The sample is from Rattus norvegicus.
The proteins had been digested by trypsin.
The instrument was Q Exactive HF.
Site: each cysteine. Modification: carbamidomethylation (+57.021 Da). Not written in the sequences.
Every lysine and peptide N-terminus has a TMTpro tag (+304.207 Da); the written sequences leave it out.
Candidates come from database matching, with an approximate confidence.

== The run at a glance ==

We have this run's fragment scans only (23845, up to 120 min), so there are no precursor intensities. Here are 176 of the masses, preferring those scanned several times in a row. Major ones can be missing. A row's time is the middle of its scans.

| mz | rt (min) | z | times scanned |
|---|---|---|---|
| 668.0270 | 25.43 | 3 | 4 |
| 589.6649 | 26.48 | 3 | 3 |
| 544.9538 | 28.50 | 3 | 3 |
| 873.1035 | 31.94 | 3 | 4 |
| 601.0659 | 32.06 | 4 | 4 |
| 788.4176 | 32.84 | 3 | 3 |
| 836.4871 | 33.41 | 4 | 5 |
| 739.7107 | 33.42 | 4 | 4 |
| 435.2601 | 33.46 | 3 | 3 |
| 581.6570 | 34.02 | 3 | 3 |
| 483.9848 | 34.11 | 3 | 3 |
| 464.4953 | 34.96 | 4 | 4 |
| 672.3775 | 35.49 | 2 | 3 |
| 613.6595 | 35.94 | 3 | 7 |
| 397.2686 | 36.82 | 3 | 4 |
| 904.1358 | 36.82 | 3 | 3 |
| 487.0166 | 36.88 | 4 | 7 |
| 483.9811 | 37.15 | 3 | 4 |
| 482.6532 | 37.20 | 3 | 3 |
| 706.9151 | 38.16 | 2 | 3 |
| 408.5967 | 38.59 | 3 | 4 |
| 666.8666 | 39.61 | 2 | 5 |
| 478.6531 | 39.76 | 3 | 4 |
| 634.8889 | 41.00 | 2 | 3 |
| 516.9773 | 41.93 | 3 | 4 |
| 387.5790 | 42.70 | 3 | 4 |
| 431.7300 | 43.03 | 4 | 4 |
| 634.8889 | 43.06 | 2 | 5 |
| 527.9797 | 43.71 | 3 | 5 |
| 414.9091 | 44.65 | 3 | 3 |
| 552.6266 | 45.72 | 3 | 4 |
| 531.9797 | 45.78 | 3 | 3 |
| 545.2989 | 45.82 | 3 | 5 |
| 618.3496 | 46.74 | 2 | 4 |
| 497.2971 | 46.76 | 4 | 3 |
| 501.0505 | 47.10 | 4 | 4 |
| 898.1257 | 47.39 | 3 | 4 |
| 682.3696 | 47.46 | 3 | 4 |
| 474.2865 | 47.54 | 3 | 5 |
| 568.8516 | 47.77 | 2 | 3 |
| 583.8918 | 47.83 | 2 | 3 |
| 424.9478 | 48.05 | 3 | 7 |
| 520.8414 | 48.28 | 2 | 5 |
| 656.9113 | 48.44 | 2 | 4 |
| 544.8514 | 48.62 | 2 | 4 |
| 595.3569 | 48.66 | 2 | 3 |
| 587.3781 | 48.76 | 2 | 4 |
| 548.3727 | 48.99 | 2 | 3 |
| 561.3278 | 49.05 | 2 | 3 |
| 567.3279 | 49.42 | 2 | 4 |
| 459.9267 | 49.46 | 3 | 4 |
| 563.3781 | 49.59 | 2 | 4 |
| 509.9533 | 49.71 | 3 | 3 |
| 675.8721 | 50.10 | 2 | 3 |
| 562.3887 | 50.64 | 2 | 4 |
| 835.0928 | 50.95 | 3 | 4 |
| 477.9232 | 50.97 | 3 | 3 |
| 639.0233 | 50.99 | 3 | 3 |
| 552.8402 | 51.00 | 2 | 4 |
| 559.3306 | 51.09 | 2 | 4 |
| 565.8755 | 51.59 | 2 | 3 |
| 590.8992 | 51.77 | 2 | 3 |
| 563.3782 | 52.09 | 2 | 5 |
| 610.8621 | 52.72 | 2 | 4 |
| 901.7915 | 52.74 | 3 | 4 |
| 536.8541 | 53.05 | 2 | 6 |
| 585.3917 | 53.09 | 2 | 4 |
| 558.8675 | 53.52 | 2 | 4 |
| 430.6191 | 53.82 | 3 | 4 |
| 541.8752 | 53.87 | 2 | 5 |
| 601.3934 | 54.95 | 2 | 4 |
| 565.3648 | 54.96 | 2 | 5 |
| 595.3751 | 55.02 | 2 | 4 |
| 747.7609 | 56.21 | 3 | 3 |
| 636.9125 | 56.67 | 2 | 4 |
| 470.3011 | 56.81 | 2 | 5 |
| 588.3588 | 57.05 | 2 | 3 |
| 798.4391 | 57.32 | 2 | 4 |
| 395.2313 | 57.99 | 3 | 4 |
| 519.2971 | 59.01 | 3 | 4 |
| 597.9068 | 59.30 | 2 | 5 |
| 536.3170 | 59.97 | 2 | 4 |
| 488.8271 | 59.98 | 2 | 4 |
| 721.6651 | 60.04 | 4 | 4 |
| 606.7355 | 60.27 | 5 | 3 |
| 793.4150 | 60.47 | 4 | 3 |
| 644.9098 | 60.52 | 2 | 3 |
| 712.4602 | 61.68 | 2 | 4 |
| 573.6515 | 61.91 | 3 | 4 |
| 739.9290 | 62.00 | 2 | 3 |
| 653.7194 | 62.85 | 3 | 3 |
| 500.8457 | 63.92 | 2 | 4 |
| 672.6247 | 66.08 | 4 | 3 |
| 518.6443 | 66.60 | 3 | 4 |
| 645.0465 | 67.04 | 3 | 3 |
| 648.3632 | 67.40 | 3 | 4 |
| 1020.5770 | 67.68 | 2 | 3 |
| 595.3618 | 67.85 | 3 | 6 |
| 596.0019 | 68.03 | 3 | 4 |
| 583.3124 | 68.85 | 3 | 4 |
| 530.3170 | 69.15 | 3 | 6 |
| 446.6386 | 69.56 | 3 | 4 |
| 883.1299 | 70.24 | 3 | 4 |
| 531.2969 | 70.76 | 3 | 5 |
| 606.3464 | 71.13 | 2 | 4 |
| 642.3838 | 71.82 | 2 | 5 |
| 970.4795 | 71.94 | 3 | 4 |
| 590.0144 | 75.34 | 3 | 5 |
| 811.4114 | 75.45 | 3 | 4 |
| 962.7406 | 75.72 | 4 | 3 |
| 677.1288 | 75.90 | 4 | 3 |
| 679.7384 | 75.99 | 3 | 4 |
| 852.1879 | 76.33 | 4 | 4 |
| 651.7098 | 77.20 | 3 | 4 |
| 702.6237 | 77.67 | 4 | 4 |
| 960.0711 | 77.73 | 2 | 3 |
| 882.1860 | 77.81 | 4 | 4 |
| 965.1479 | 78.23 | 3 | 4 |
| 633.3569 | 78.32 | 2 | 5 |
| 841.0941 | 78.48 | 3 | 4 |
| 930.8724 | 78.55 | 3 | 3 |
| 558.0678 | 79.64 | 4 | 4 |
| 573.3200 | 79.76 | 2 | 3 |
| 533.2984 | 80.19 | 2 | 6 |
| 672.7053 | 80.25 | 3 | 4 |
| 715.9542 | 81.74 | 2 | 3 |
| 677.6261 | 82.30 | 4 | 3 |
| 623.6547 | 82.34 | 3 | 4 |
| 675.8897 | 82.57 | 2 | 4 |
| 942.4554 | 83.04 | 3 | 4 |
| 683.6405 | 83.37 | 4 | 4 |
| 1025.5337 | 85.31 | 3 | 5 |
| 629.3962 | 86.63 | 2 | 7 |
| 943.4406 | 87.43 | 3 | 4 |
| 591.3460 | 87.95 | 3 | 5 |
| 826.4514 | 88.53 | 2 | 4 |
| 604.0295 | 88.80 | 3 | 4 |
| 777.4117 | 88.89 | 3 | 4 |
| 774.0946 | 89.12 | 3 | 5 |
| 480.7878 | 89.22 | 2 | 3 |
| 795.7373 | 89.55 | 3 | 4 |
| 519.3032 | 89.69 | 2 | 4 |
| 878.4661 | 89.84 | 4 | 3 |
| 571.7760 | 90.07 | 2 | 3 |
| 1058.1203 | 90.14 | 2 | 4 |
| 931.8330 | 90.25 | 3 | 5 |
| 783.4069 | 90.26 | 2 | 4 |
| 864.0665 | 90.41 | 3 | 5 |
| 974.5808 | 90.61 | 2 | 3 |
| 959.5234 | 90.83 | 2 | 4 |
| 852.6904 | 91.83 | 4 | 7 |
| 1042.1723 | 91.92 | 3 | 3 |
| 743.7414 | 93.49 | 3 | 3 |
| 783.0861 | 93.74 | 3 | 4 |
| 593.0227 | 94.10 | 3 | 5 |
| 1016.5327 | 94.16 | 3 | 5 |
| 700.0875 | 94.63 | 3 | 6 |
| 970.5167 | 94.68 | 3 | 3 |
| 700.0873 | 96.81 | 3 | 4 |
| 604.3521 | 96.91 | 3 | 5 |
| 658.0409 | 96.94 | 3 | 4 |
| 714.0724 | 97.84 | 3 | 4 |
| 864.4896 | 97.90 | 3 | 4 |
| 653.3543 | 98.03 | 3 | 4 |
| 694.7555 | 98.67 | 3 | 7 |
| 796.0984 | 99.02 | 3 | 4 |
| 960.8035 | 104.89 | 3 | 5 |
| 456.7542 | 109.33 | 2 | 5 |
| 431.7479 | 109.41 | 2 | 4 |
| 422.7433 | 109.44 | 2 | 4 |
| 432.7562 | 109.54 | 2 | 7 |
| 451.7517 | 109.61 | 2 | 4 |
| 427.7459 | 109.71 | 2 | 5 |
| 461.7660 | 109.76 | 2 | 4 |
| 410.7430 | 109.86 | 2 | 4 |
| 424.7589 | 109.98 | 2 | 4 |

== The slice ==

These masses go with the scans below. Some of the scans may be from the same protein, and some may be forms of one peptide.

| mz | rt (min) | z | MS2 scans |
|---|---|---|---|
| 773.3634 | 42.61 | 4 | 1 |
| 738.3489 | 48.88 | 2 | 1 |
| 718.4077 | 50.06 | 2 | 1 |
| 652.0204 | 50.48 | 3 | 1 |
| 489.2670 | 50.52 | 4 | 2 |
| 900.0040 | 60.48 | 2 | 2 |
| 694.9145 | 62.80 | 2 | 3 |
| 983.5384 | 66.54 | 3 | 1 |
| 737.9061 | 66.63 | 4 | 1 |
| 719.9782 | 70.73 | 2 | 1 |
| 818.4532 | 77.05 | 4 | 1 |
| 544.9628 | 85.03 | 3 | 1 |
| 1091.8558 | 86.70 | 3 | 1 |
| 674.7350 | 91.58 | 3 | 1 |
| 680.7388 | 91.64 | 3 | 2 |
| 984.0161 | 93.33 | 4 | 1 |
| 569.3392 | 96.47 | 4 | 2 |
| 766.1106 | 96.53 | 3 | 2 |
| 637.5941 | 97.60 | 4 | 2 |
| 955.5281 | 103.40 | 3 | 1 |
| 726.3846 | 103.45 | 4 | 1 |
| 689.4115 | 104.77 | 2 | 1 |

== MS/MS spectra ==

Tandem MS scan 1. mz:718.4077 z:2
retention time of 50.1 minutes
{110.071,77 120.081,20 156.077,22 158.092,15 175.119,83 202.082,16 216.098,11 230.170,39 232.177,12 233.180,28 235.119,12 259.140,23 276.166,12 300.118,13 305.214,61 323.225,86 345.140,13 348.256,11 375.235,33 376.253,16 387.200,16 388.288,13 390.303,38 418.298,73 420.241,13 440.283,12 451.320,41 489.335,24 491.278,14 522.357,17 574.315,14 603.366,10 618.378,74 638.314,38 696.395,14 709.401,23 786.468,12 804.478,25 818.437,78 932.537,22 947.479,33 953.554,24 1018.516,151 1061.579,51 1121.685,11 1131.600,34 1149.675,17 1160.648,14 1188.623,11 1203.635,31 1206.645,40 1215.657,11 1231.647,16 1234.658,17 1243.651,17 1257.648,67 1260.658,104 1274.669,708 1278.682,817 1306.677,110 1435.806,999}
Ions assigned: y1 = 175.119, y2 = 276.166, y3 = 375.235, y7 = 818.437, y8 = 947.479, y9 = 1018.516, b1 = 418.298, b2 = 489.335, b3 = 618.378, b5 = 804.478, b6 = 932.537, b7 = 1061.579, b8 = 1160.648, y1-NH3 = 158.092, y2-NH3 = 259.140, b5-H2O = 786.468, a1 = 390.303, precursor-H2O 2+ = 709.401, precursor = 1435.806, tag ion = 305.214
Top candidate: IAEVSQEVTR (confident, 99%)

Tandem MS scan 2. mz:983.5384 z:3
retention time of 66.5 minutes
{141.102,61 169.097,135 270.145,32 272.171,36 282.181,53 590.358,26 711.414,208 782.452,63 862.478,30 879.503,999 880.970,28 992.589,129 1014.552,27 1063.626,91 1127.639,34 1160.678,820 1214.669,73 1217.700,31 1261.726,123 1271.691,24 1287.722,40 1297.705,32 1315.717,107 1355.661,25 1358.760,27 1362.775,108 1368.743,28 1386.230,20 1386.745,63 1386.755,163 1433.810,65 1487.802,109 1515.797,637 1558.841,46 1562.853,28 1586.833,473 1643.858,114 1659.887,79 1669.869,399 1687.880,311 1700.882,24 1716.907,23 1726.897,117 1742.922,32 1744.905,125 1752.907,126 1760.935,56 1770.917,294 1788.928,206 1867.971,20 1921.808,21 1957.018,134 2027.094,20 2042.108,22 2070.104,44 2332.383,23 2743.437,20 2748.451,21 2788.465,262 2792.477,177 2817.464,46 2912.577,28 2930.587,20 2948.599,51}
Ions assigned: y2 = 272.171, y6 = 711.414, y7 = 782.452, y8 = 879.503, y9 = 992.589, y10 = 1063.626, y11 = 1160.678, y12 = 1261.726, y13 = 1362.775, y14 = 1433.810, y15 = 1562.853, b2 = 590.358, b6 = 1014.552, b7 = 1127.639, b8 = 1214.669, b9 = 1315.717, b10 = 1386.755, b11 = 1515.797, b12 = 1586.833, b13 = 1687.880, b14 = 1788.928, b16 = 1957.018, b17 = 2070.104, y8-NH3 = 862.478, b9-H2O = 1297.705, b10-H2O = 1368.743, b13-H2O = 1669.869, b14-H2O = 1770.917, b15-H2O = 1867.971, a9 = 1287.722, a10 = 1358.760, a11 = 1487.802, a12 = 1558.841, a13 = 1659.887, a14 = 1760.935, a17 = 2042.108, precursor = 2948.599, int PA-CO = 141.102, int PA = 169.097, int TPA = 270.145, int PAL = 282.181
Top candidate: ERPPTELSTAEATTPALPAPTLQPR (confident, 99%)

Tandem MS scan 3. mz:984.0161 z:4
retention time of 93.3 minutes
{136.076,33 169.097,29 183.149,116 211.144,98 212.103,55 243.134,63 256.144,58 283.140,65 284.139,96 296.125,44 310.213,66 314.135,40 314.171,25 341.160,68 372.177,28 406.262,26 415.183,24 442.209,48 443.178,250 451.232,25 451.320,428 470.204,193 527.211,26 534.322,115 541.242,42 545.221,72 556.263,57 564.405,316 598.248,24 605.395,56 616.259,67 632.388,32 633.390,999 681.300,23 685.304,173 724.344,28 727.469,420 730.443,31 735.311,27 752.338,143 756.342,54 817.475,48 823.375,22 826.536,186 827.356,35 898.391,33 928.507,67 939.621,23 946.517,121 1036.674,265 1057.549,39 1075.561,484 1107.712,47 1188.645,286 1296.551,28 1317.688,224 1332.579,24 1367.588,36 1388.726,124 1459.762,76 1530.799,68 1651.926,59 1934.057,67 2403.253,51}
Ions assigned: y1 = 451.320, y2 = 564.405, y3 = 727.469, y4 = 826.536, y5 = 939.621, y6 = 1036.674, y7 = 1107.712, y13 = 1651.926, y16 = 1934.057, y20 = 2403.253, b1 = 406.262, b2 = 534.322, b3 = 633.390, b4 = 730.443, b5 = 817.475, b6 = 946.517, b7 = 1075.561, b8 = 1188.645, b9 = 1317.688, b10 = 1388.726, b11 = 1459.762, b12 = 1530.799, b6-H2O = 928.507, b7-H2O = 1057.549, a3 = 605.395, int AP = 169.097, int PI-CO = 183.149, int PI = 211.144, int PN = 212.103, int EL = 243.134, int PW-CO = 256.144, int PNA = 283.140, int PW = 284.139, int PSE-H2O = 296.125, int PIV = 310.213, int PSE = 314.135, int LEA = 314.171, int PWG = 341.160, int EEL = 372.177, int PSEE = 443.178, int PNAPA = 451.232, int PWGE = 470.204, int PASSSD = 545.221, int PSEEL = 556.263, int PWGEPN = 681.300, int PSEELE = 685.304, immonium Y = 136.076
Top candidate: TQVPSEELEAAAPWGEPNAPASSSDAPIVYLK (confident, 99%)

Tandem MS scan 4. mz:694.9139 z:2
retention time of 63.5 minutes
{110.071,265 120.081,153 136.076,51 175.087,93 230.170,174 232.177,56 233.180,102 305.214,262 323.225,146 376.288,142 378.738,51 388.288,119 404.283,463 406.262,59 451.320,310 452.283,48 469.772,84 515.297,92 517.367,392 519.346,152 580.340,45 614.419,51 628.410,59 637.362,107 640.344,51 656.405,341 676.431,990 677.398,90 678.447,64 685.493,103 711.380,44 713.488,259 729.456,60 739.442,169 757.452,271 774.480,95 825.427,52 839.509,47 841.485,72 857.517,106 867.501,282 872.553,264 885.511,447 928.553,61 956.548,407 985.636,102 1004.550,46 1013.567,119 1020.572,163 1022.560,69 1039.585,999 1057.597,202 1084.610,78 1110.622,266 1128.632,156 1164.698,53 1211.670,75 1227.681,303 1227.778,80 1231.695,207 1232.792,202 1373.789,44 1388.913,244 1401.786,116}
Ions assigned: y1 = 451.320, y4 = 678.447, b3 = 640.344, b4 = 711.380, b6 = 825.427, immonium F = 120.081, tag ion = 305.214
Top candidate: GMFAGGLK (fairly confident, 90%)

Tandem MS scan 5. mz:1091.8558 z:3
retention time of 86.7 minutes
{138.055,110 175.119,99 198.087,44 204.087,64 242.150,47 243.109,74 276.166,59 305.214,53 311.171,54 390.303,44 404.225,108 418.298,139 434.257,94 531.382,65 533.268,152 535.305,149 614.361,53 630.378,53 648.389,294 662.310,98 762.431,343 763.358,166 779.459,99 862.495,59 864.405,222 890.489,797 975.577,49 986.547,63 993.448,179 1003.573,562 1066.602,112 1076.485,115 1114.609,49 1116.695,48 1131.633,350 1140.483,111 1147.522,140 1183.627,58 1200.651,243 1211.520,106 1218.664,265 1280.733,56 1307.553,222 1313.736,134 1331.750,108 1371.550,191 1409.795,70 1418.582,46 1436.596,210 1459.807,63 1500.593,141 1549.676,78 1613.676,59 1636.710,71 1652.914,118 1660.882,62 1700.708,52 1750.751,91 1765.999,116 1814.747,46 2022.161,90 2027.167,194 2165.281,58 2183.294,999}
Ions assigned: y1 = 175.119, y2 = 276.166, y3 = 404.225, y4 = 533.268, y5 = 662.310, y6 = 763.358, y7 = 864.405, y8 = 993.448, y9 = 1140.483, y10 = 1211.520, y11 = 1371.550, y12 = 1500.593, y13 = 1613.676, y14 = 1700.708, y15 = 1814.747, b1 = 434.257, b2 = 535.305, b3 = 648.389, b4 = 762.431, b5 = 890.489, b6 = 1003.573, b7 = 1131.633, b8 = 1218.664, b9 = 1331.750, b10 = 1459.807, b12 = 1660.882, y9-CH4SO = 1076.485, y10-CH4SO = 1147.522, y11-CH4SO = 1307.553, y12-CH4SO = 1436.596, y13-CH4SO = 1549.676, y14-CH4SO = 1636.710, y15-CH4SO = 1750.751, b3-H2O = 630.378, b6-NH3 = 986.547, b7-NH3 = 1114.609, b8-H2O = 1200.651, b9-H2O = 1313.736, a5 = 862.495, a6 = 975.577, int QL = 242.150, int NQ = 243.109, tag ion = 305.214
Top candidate: ETLNQLQSLQNSLECAM(+15.99)ETTEEQTR (confident, 99%)

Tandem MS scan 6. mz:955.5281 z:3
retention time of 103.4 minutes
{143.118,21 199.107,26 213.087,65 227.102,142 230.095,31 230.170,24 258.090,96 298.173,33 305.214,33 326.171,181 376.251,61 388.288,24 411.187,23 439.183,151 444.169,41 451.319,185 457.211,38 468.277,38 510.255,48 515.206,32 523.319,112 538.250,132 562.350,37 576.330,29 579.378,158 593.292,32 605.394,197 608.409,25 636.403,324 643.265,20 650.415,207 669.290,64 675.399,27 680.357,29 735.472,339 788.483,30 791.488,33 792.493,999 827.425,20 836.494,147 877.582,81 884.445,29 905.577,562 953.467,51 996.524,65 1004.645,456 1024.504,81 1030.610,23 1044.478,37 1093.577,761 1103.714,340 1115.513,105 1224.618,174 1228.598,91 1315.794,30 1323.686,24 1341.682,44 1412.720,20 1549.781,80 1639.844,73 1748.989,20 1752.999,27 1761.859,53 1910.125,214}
Ions assigned: y1 = 451.319, y2 = 579.378, y3 = 650.415, y4 = 836.494, y5 = 996.524, y6 = 1093.577, y7 = 1224.618, y8 = 1323.686, y10 = 1549.781, y12 = 1761.859, b1 = 376.251, b2 = 523.319, b3 = 636.403, b4 = 735.472, b5 = 792.493, b6 = 905.577, b7 = 1004.645, b8 = 1103.714, b10 = 1315.794, y2-NH3 = 562.350, a3 = 608.409, a6 = 877.582, int PE-CO = 199.107, int PD = 213.087, int PE = 227.102, int PC-CO = 230.095, int PC = 258.090, int PEV = 326.171, int PDPE = 439.183, int PCW = 444.169, int PEVM = 457.211, int PCWA = 515.206, int PDPEV = 538.250, int PCWAQ = 643.265, int PDPEVM = 669.290, tag ion = 305.214
Top candidate: AFLVGIVVPDPEVMPCWAQK (confident, 99%)

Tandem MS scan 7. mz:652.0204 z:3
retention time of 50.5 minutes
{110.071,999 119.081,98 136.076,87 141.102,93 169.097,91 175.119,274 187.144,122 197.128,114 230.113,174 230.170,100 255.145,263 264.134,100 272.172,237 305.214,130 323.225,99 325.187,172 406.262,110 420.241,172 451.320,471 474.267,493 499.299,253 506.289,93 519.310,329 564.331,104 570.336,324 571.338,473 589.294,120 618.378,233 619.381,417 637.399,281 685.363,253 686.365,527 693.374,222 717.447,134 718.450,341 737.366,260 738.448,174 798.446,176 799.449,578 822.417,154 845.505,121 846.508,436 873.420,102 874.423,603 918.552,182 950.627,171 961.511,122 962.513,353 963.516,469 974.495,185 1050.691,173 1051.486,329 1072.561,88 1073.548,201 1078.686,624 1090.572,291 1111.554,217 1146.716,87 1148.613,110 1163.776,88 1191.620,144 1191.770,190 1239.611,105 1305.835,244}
Ions assigned: y1 = 175.119, y4 = 474.267, y5 = 589.294, y7 = 873.420, b1 = 420.241, b2 = 519.310, b3 = 618.378, b4 = 717.447, b5 = 845.505, immonium H = 110.071, tag ion = 305.214
Top candidate: DVVVQHVHFDGLER (confident, 99%)

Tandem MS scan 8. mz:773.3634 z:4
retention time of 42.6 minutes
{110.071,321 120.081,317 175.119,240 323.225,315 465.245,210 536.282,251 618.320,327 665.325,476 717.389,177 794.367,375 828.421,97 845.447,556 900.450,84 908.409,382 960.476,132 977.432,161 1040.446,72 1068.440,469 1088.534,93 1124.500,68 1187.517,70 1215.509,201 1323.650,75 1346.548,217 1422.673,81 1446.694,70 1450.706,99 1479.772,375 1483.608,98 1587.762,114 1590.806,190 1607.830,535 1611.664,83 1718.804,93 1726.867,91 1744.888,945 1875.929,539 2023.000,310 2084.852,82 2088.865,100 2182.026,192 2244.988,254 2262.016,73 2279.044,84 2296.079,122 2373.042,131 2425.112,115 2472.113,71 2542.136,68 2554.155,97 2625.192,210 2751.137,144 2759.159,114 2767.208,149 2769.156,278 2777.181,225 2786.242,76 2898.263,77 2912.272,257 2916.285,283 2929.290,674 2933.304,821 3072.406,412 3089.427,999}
Ions assigned: no ion series assigned
Top candidate: unassigned

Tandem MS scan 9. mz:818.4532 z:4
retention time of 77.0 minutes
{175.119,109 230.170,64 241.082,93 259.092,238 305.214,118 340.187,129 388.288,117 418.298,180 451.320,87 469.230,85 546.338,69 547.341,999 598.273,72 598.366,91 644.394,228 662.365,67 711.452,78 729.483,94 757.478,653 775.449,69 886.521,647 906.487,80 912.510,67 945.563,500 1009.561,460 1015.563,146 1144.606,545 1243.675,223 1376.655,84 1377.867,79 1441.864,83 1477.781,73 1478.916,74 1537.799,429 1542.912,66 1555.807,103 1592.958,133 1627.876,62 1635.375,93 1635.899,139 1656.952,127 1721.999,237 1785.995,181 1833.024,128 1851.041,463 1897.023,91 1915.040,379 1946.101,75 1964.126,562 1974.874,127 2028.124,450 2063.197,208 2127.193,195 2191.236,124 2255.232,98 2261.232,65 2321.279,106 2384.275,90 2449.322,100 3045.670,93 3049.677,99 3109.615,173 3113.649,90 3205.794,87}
Ions assigned: y1 = 175.119, y5 = 662.365, y6 = 775.449, y7 = 912.510, y8 = 1009.561, y9 = 1441.864, y10 = 1542.912, y11 = 1656.952, y12 = 1785.995, y13 = 1915.040, y14 = 2028.124, y15 = 2127.193, b1 = 418.298, b2 = 547.341, b3 = 644.394, b4 = 757.478, b5 = 886.521, b6 = 1015.563, b7 = 1144.606, b8 = 1243.675, y5-CH4SO = 598.366, y6-CH4SO = 711.452, y8-CH4SO = 945.563, y9-CH4SO = 1377.867, y10-CH4SO = 1478.916, y11-CH4SO = 1592.958, y12-CH4SO = 1721.999, y13-CH4SO = 1851.041, y13-H2O = 1897.023, y14-CH4SO = 1964.126, y15-CH4SO = 2063.197, y17-CH4SO = 2321.279, a4 = 729.483, precursor 2+ = 1635.899, int EE-H2O = 241.082, int EE = 259.092, int EPL = 340.187, int EPLE = 469.230, int PLEEE = 598.273, tag ion = 305.214
Top candidate: LEPLEEEVIEENTKPHIM(+15.99)LVQR (confident, 99%)

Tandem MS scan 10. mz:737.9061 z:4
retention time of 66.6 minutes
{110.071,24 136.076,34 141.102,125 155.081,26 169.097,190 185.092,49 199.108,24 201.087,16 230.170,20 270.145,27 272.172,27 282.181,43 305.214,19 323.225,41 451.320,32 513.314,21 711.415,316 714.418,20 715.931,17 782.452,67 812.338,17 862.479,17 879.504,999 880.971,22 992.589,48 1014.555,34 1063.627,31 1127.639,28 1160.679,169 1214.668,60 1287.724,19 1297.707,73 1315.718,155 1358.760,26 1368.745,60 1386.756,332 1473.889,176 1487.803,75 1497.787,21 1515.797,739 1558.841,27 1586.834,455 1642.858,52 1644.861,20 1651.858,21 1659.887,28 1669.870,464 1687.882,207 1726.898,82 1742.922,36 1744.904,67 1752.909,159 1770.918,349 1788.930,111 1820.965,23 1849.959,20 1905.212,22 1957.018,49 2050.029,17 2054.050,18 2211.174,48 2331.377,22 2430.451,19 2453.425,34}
The same neutral mass as scan 2, at another charge and at about the same time. Shared peaks include scan 2's b16, y2, y6, y7, y8, y9, y10 and y11.
Ions assigned: y2 = 272.172, y4 = 513.314, y6 = 711.415, y7 = 782.452, y8 = 879.504, y9 = 992.589, y10 = 1063.627, y11 = 1160.679, b6 = 1014.555, b7 = 1127.639, b8 = 1214.668, b9 = 1315.718, b10 = 1386.756, b11 = 1515.797, b12 = 1586.834, b13 = 1687.882, b14 = 1788.930, b16 = 1957.018, y8-NH3 = 862.479, b9-H2O = 1297.707, b10-H2O = 1368.745, b11-H2O = 1497.787, b13-H2O = 1669.870, b14-H2O = 1770.918, a9 = 1287.724, a10 = 1358.760, a11 = 1487.803, a12 = 1558.841, a13 = 1659.887, int PA-CO = 141.102, int PA = 169.097, int PT = 199.108, int AE = 201.087, int TPA = 270.145, int PAL = 282.181, tag ion = 305.214
Top candidate: ERPPTELSTAEATTPALPAPTLQPR (confident, 99%)

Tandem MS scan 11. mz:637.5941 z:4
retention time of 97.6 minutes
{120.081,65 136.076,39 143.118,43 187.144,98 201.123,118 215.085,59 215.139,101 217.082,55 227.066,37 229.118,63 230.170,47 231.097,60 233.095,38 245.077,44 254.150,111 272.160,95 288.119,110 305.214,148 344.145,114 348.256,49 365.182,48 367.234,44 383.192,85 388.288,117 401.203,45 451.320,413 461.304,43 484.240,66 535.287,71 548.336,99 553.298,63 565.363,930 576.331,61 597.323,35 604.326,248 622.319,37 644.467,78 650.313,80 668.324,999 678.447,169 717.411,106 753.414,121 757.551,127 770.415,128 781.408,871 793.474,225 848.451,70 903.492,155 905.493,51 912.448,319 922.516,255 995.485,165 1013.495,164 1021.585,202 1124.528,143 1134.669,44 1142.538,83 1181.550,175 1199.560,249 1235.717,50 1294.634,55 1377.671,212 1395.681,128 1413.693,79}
Ions assigned: y1 = 451.320, y2 = 565.363, y3 = 678.447, y4 = 793.474, y5 = 922.516, y6 = 1021.585, y7 = 1134.669, y8 = 1235.717, b2 = 553.298, b3 = 668.324, b4 = 781.408, b5 = 912.448, b6 = 1013.495, b7 = 1142.538, b8 = 1199.560, b10 = 1413.693, y2-NH3 = 548.336, y5-NH3 = 905.493, b2-H2O = 535.287, b3-CH4SO = 604.326, b3-H2O = 650.313, b4-CH4SO = 717.411, b5-CH4SO = 848.451, b6-H2O = 995.485, b7-H2O = 1124.528, b8-H2O = 1181.550, b9-H2O = 1294.634, b10-H2O = 1395.681, a4 = 753.414, int IT-CO = 187.144, int DI-CO = 201.123, int MT-H2O = 215.085, int IT = 215.139, int TD = 217.082, int ED-H2O = 227.066, int DI = 229.118, int TE = 231.097, int MT = 233.095, int ED = 245.077, int GIT-H2O = 254.150, int GIT = 272.160, int TEG = 288.119, int VED = 344.145, int TEGI = 401.203, tag ion = 305.214
Top candidate: M(+15.99)TDIMTEGITIVEDINK (confident, 99%)

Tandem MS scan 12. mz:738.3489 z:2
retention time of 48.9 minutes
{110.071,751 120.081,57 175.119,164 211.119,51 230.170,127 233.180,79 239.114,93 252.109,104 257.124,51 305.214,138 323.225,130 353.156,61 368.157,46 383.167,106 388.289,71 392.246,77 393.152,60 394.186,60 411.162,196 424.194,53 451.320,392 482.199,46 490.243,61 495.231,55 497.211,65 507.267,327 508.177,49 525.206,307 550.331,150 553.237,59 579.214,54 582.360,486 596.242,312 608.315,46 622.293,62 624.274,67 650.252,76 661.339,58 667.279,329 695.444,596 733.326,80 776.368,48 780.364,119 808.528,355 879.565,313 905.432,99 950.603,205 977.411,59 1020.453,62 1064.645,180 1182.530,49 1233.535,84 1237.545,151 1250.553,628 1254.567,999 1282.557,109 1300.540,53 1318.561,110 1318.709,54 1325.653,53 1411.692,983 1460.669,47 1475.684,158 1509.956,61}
Ions assigned: y1 = 175.119, y4 = 507.267, y5 = 622.293, b1 = 392.246, y4-NH3 = 490.243, y6-H2O = 733.326, y8-CH4SO = 1020.453, b5-CH4SO = 905.432, a2 = 550.331, precursor = 1475.684, immonium F = 120.081, tag ion = 305.214
Top candidate: SWM(+15.99)EDNAFR (fairly confident, 90%)

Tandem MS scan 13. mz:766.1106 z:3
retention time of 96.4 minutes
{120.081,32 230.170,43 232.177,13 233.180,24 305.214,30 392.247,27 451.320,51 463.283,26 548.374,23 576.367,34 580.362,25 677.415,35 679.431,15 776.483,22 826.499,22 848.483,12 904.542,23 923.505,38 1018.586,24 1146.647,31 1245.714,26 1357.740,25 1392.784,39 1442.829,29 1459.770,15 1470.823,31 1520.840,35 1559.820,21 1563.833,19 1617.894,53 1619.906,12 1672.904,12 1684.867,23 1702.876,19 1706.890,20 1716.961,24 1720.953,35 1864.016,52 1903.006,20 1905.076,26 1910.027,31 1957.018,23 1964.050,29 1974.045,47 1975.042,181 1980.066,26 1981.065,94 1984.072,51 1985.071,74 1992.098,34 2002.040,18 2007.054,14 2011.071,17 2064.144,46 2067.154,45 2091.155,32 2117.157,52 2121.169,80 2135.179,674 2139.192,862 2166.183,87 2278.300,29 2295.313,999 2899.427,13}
Ions assigned: no ion series assigned
Top candidate: unknown

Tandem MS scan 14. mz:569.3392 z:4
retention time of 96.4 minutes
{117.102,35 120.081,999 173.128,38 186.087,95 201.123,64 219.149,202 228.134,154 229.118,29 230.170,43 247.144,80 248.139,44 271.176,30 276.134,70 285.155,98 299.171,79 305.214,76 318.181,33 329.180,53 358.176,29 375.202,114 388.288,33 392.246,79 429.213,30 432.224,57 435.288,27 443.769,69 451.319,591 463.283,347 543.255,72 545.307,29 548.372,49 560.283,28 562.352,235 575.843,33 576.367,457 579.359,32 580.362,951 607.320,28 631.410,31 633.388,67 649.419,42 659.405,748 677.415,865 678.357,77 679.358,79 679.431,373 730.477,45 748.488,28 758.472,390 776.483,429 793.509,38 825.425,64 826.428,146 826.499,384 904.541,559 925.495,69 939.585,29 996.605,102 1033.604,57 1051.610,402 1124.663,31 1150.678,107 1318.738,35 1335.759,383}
Ions assigned: y1 = 451.319, y2 = 580.362, y3 = 679.431, y4 = 826.499, y5 = 939.585, y6 = 996.605, y7 = 1124.663, b1 = 392.246, b2 = 463.283, b3 = 576.367, b4 = 677.415, b5 = 776.483, b6 = 904.541, b7 = 1051.610, b8 = 1150.678, b10 = 1335.759, y2-H2O = 562.352, b4-H2O = 659.405, b5-H2O = 758.472, b7-H2O = 1033.604, b10-NH3 = 1318.738, a2 = 435.288, a3 = 548.372, a4 = 649.419, a5 = 748.488, int TV-CO = 173.128, int QG = 186.087, int TV = 201.123, int FV-CO = 219.149, int VQ = 228.134, int VE = 229.118, int FV = 247.144, int QF-CO = 248.139, int QF = 276.134, int VQG = 285.155, int QGI = 299.171, int GIF = 318.181, int TVQ = 329.180, int VQF = 375.202, int FVQG = 432.224, immonium F = 120.081, tag ion = 305.214
Top candidate: SALTVQFVQGIFVEK (confident, 99%)

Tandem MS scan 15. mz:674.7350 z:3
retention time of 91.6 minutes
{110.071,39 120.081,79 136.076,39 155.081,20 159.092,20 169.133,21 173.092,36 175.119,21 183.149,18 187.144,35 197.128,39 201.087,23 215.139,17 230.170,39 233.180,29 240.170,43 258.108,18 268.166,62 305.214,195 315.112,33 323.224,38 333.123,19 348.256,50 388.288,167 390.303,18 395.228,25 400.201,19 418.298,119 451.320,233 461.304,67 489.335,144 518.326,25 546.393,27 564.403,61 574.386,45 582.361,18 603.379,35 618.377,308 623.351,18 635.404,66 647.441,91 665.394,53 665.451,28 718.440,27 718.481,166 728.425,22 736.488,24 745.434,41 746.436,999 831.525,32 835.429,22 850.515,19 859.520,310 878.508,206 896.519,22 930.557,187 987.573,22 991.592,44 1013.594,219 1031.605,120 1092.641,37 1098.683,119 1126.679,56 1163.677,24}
Ions assigned: no ion series assigned
Top candidate: none found

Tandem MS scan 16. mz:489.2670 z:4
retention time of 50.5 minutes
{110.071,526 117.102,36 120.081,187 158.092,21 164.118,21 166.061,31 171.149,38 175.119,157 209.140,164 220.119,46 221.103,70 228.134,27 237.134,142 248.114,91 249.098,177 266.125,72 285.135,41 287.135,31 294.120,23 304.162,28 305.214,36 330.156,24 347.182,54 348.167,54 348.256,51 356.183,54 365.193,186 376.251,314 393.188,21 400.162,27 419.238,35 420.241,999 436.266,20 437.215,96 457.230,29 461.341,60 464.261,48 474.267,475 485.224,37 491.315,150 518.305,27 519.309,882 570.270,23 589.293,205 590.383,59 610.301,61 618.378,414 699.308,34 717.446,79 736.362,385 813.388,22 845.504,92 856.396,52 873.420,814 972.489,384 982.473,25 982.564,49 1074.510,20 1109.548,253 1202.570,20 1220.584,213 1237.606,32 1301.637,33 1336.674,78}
The same neutral mass as scan 7, at another charge and at about the same time. The peaks in common include scan 7's b2, b3, b4, b5, y1, y4, y5 and y7.
Ions assigned: y1 = 175.119, y2 = 304.162, y4 = 474.267, y5 = 589.293, y6 = 736.362, y7 = 873.420, y7 2+ = 437.215, y8 = 972.489, y9 = 1109.548, y10 = 1237.606, y11 = 1336.674, b1 = 420.241, b2 = 519.309, b3 = 618.378, b4 = 717.446, b5 = 845.504, b6 = 982.564, y1-NH3 = 158.092, y2-NH3 = 287.135, y7-NH3 = 856.396, y10-NH3 = 1220.584, y10-H2O 2+ = 610.301, a2 = 491.315, a3 = 590.383, int HV-CO = 209.140, int VQ = 228.134, int HV = 237.134, int QH = 266.125, int HF = 285.135, int VQH = 365.193, int HFD = 400.162, int VVQH = 464.261, immonium H = 110.071, immonium F = 120.081, tag ion = 305.214
Top candidate: DVVVQHVHFDGLER (confident, 99%)

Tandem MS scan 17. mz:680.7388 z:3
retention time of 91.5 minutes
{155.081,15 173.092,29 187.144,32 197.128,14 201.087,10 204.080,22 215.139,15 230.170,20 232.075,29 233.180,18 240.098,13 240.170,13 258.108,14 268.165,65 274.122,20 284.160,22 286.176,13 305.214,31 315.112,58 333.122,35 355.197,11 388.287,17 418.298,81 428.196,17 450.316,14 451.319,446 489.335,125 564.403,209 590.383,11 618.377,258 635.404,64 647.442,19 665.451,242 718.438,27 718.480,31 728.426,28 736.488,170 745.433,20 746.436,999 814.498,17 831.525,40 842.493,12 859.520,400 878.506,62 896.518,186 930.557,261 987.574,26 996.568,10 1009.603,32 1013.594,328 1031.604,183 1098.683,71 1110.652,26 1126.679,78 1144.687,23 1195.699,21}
Ions assigned: y1 = 451.319, y2 = 564.403, y3 = 665.451, y4 = 736.488, y5 = 896.518, y6 = 1009.603, y7 = 1110.652, b1 = 418.298, b2 = 489.335, b3 = 618.377, b4 = 746.436, b5 = 859.520, b6 = 930.557, b7 = 1031.604, b8 = 1144.687, y3-H2O = 647.442, y4-H2O = 718.480, y5-H2O = 878.506, b4-H2O = 728.426, b5-NH3 = 842.493, b7-H2O = 1013.594, b8-H2O = 1126.679, a3 = 590.383, a4 = 718.438, a5 = 831.525, int AT-H2O = 155.081, int AT = 173.092, int TL-CO = 187.144, int TL-H2O = 197.128, int AE = 201.087, int CA-CO = 204.080, int TL = 215.139, int CA = 232.075, int EQ-H2O = 240.098, int EQ = 258.108, int IAT-H2O = 268.165, int LC = 274.122, int IAT = 286.176, int CAT-H2O = 315.112, int CAT = 333.122, tag ion = 305.214
Top candidate: LAEQIATLCATLK (confident, 99%)

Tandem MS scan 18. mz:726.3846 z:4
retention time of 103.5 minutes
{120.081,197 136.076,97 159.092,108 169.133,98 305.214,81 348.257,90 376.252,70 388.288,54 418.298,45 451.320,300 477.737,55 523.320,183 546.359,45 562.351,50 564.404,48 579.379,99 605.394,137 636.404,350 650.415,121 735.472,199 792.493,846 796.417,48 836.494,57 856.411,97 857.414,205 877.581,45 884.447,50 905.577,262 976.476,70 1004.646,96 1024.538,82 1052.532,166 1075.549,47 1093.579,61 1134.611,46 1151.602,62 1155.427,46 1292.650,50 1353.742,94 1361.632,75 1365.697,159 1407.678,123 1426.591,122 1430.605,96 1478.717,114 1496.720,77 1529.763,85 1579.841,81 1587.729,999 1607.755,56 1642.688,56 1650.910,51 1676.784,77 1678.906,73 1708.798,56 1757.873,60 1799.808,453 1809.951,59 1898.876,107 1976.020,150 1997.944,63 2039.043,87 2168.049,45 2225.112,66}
Compared with scan 6, this peptide measures about 37.95 Da heavier. The peaks in common include scan 6's b5, b6, b7, y1, y2, y3, y4 and y6. Moved by the same mass: that scan's y10 to 1587.729, y12 to 1799.808.
Ions assigned: y1 = 451.320, y2 = 579.379, y3 = 650.415, y4 = 836.494, y6 = 1093.579, y10 = 1587.729, y12 = 1799.808, y13 = 1898.876, y14 = 1997.944, y16 = 2168.049, b1 = 376.252, b2 = 523.320, b3 = 636.404, b4 = 735.472, b5 = 792.493, b6 = 905.577, b7 = 1004.646, b12 = 1579.841, b13 = 1678.906, b14 = 1809.951, y2-NH3 = 562.351, a1 = 348.257, a6 = 877.581, a13 = 1650.910, immonium F = 120.081, immonium W = 159.092, tag ion = 305.214
Top candidate: AFLVGIVVPDPEVMPCWAQK with a calcium ion in place of two protons (+37.947 Da) (unlocalised) (fairly confident, 90%)

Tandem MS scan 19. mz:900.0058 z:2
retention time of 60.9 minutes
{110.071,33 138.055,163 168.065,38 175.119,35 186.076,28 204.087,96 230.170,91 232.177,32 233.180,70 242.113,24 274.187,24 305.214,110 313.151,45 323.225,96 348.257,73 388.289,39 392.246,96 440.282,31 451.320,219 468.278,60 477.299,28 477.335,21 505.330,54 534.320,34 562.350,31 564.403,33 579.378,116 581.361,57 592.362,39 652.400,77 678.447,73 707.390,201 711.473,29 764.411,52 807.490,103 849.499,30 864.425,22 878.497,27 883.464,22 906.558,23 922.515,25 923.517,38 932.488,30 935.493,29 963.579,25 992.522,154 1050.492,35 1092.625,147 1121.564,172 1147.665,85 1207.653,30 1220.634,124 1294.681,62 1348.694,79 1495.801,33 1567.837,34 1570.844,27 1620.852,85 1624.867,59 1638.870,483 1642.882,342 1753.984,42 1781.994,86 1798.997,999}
Ions assigned: y1 = 451.320, y2 = 579.378, y3 = 678.447, y4 = 807.490, y5 = 922.515, y7 = 1092.625, y8 = 1207.653, y9 = 1294.681, b1 = 392.246, b2 = 505.330, b3 = 592.362, b4 = 707.390, b5 = 764.411, b7 = 992.522, b8 = 1121.564, b9 = 1220.634, b10 = 1348.694, y2-NH3 = 562.350, a2 = 477.335, precursor = 1798.997, tag ion = 305.214
Top candidate: SLSDGLDEVQK (confident, 99%)

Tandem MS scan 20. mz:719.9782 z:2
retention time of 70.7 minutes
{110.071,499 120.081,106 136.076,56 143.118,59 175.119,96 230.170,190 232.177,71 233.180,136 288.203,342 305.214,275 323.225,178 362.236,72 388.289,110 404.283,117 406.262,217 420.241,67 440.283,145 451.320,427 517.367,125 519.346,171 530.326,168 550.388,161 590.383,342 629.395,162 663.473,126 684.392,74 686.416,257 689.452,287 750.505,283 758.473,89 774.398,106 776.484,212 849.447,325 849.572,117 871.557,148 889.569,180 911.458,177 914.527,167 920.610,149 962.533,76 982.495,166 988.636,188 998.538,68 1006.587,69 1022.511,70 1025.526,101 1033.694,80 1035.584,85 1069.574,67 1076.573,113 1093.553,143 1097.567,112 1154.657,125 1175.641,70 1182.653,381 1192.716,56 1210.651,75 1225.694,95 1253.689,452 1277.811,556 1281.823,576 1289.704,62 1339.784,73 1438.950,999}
Ions assigned: y1 = 451.320, y2 = 550.388, y3 = 663.473, y4 = 750.505, y5 = 849.572, y6 = 920.610, y7 = 1033.694, b1 = 406.262, b2 = 519.346, b3 = 590.383, b4 = 689.452, b5 = 776.484, b6 = 889.569, b7 = 988.636, b5-H2O = 758.473, b6-H2O = 871.557, precursor = 1438.950, tag ion = 305.214
Top candidate: TIAVSLVK (confident, 99%)

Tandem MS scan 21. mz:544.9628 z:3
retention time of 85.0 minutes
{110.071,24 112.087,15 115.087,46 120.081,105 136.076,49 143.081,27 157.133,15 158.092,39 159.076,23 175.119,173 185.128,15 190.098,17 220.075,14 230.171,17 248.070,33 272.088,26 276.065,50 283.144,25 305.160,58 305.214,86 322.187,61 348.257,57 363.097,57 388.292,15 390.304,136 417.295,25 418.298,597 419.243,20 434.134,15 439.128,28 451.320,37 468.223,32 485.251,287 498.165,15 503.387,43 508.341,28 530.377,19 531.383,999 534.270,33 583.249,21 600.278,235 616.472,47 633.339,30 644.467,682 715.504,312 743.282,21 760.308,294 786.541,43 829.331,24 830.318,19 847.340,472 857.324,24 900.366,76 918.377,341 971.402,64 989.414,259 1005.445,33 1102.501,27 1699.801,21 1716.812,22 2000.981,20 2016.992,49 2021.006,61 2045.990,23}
Ions assigned: y1 = 175.119, y2 = 322.187, y3 = 485.251, y4 = 600.278, y5 = 760.308, y6 = 847.340, y7 = 918.377, y8 = 989.414, y9 = 1102.501, b1 = 418.298, b2 = 531.383, b3 = 644.467, b4 = 715.504, b5 = 786.541, y1-NH3 = 158.092, y2-NH3 = 305.160, y3-NH3 = 468.223, y4-NH3 = 583.249, y5-NH3 = 743.282, y6-H2O = 829.331, y6-NH3 = 830.318, y7-H2O = 900.366, y8-H2O = 971.402, a1 = 390.304, a2 = 503.387, a3 = 616.472, int AA-CO = 115.087, int AA = 143.081, int LA-CO = 157.133, int AS = 159.076, int LA = 185.128, int SC-CO = 220.075, int SC = 248.070, int CD = 276.065, int SCD = 363.097, int ASCD = 434.134, int CDY = 439.128, immonium R-NH3 = 112.087, immonium F = 120.081, immonium Y = 136.076, tag ion = 305.214
Top candidate: ILLAASCDYFR (confident, 99%)

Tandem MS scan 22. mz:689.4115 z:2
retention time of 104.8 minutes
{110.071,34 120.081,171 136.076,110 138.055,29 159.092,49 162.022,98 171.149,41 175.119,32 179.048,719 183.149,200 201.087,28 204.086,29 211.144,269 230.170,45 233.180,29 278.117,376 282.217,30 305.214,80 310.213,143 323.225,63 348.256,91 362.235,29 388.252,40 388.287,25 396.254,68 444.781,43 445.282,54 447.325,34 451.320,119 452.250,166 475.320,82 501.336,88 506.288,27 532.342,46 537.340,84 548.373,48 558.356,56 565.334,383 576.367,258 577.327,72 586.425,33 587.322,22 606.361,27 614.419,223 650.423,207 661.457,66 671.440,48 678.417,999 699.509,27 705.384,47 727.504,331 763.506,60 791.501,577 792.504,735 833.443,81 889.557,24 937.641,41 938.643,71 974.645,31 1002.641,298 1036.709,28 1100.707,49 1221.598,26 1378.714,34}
Ions assigned: y1 = 179.048, y2 = 278.117, y5 = 587.322, b1 = 452.250, b2 = 565.334, b3 = 678.417, b4 = 791.501, b7 = 1100.707, b2-CH4SO = 501.336, b3-CH4SO = 614.419, b4-CH4SO = 727.504, b6-CH4SO = 937.641, b7-CH4SO = 1036.709, a2 = 537.340, a3 = 650.423, a4 = 763.506, int LP-CO = 183.149, int LP = 211.144, int PLV = 310.213, tag ion = 305.214
Top candidate: M(+15.99)IILPLVVC (confident, 99%)

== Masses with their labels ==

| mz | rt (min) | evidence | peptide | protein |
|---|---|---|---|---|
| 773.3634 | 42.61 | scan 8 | unlabelled | - |
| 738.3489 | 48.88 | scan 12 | SWM(+15.99)EDNAFR | Cpeb3 |
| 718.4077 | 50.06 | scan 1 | IAEVSQEVTR | Stxbp1 |
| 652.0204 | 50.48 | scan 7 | DVVVQHVHFDGLER | Samm50 |
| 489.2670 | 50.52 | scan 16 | DVVVQHVHFDGLER | Samm50 |
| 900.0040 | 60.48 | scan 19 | SLSDGLDEVQK | Mtx2 |
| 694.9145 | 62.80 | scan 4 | GMFAGGLK | Klhl22 |
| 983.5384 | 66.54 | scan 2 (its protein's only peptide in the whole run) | ERPPTELSTAEATTPALPAPTLQPR | Chrm4 (rests on one peptide) |
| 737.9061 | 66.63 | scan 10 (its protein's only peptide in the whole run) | ERPPTELSTAEATTPALPAPTLQPR | Chrm4 (rests on one peptide) |
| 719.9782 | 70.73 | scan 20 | TIAVSLVK | Rufy2 |
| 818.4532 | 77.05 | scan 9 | LEPLEEEVIEENTKPHIM(+15.99)LVQR | Necab1 |
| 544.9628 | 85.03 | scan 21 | ILLAASCDYFR | Klhl22 |
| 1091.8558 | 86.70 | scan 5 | ETLNQLQSLQNSLECAM(+15.99)ETTEEQTR | Necab1 |
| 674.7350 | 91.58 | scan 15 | unlabelled | - |
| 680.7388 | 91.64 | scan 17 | LAEQIATLCATLK | Stxbp1 |
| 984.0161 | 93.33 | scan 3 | TQVPSEELEAAAPWGEPNAPASSSDAPIVYLK | Dgkg |
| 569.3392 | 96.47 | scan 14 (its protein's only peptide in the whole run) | SALTVQFVQGIFVEK | Rap1a (or a close relative) (rests on one peptide) |
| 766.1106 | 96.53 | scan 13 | unlabelled | - |
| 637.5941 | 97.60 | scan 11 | M(+15.99)TDIMTEGITIVEDINK | Stxbp1 |
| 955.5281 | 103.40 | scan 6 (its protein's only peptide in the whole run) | AFLVGIVVPDPEVMPCWAQK | Acsl6 (rests on one peptide) |
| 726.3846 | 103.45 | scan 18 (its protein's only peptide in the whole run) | AFLVGIVVPDPEVMPCWAQK with a calcium ion in place of two protons (+37.947 Da) (unlocalised) | Acsl6 (rests on one peptide) |
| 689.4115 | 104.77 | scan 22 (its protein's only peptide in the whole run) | M(+15.99)IILPLVVC | Slc1a4 (rests on one peptide) |

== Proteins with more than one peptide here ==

- Scans 1, 11 and 17: 3 peptides of Syntaxin-binding protein 1 (Stxbp1, P61765). These scans cover residues 47-63, 172-184 and 296-305 of its 594 residues.
- Scans 4 and 21: 2 peptides of Kelch-like protein 22 (Klhl22, D3ZZC3). These scans cover residues 66-84 of its 634 residues.
- Scans 5 and 9: 2 peptides of N-terminal EF-hand calcium-binding protein 1 (Necab1, Q9ESB5). These scans cover residues 138-162 and 235-256 of its 352 residues.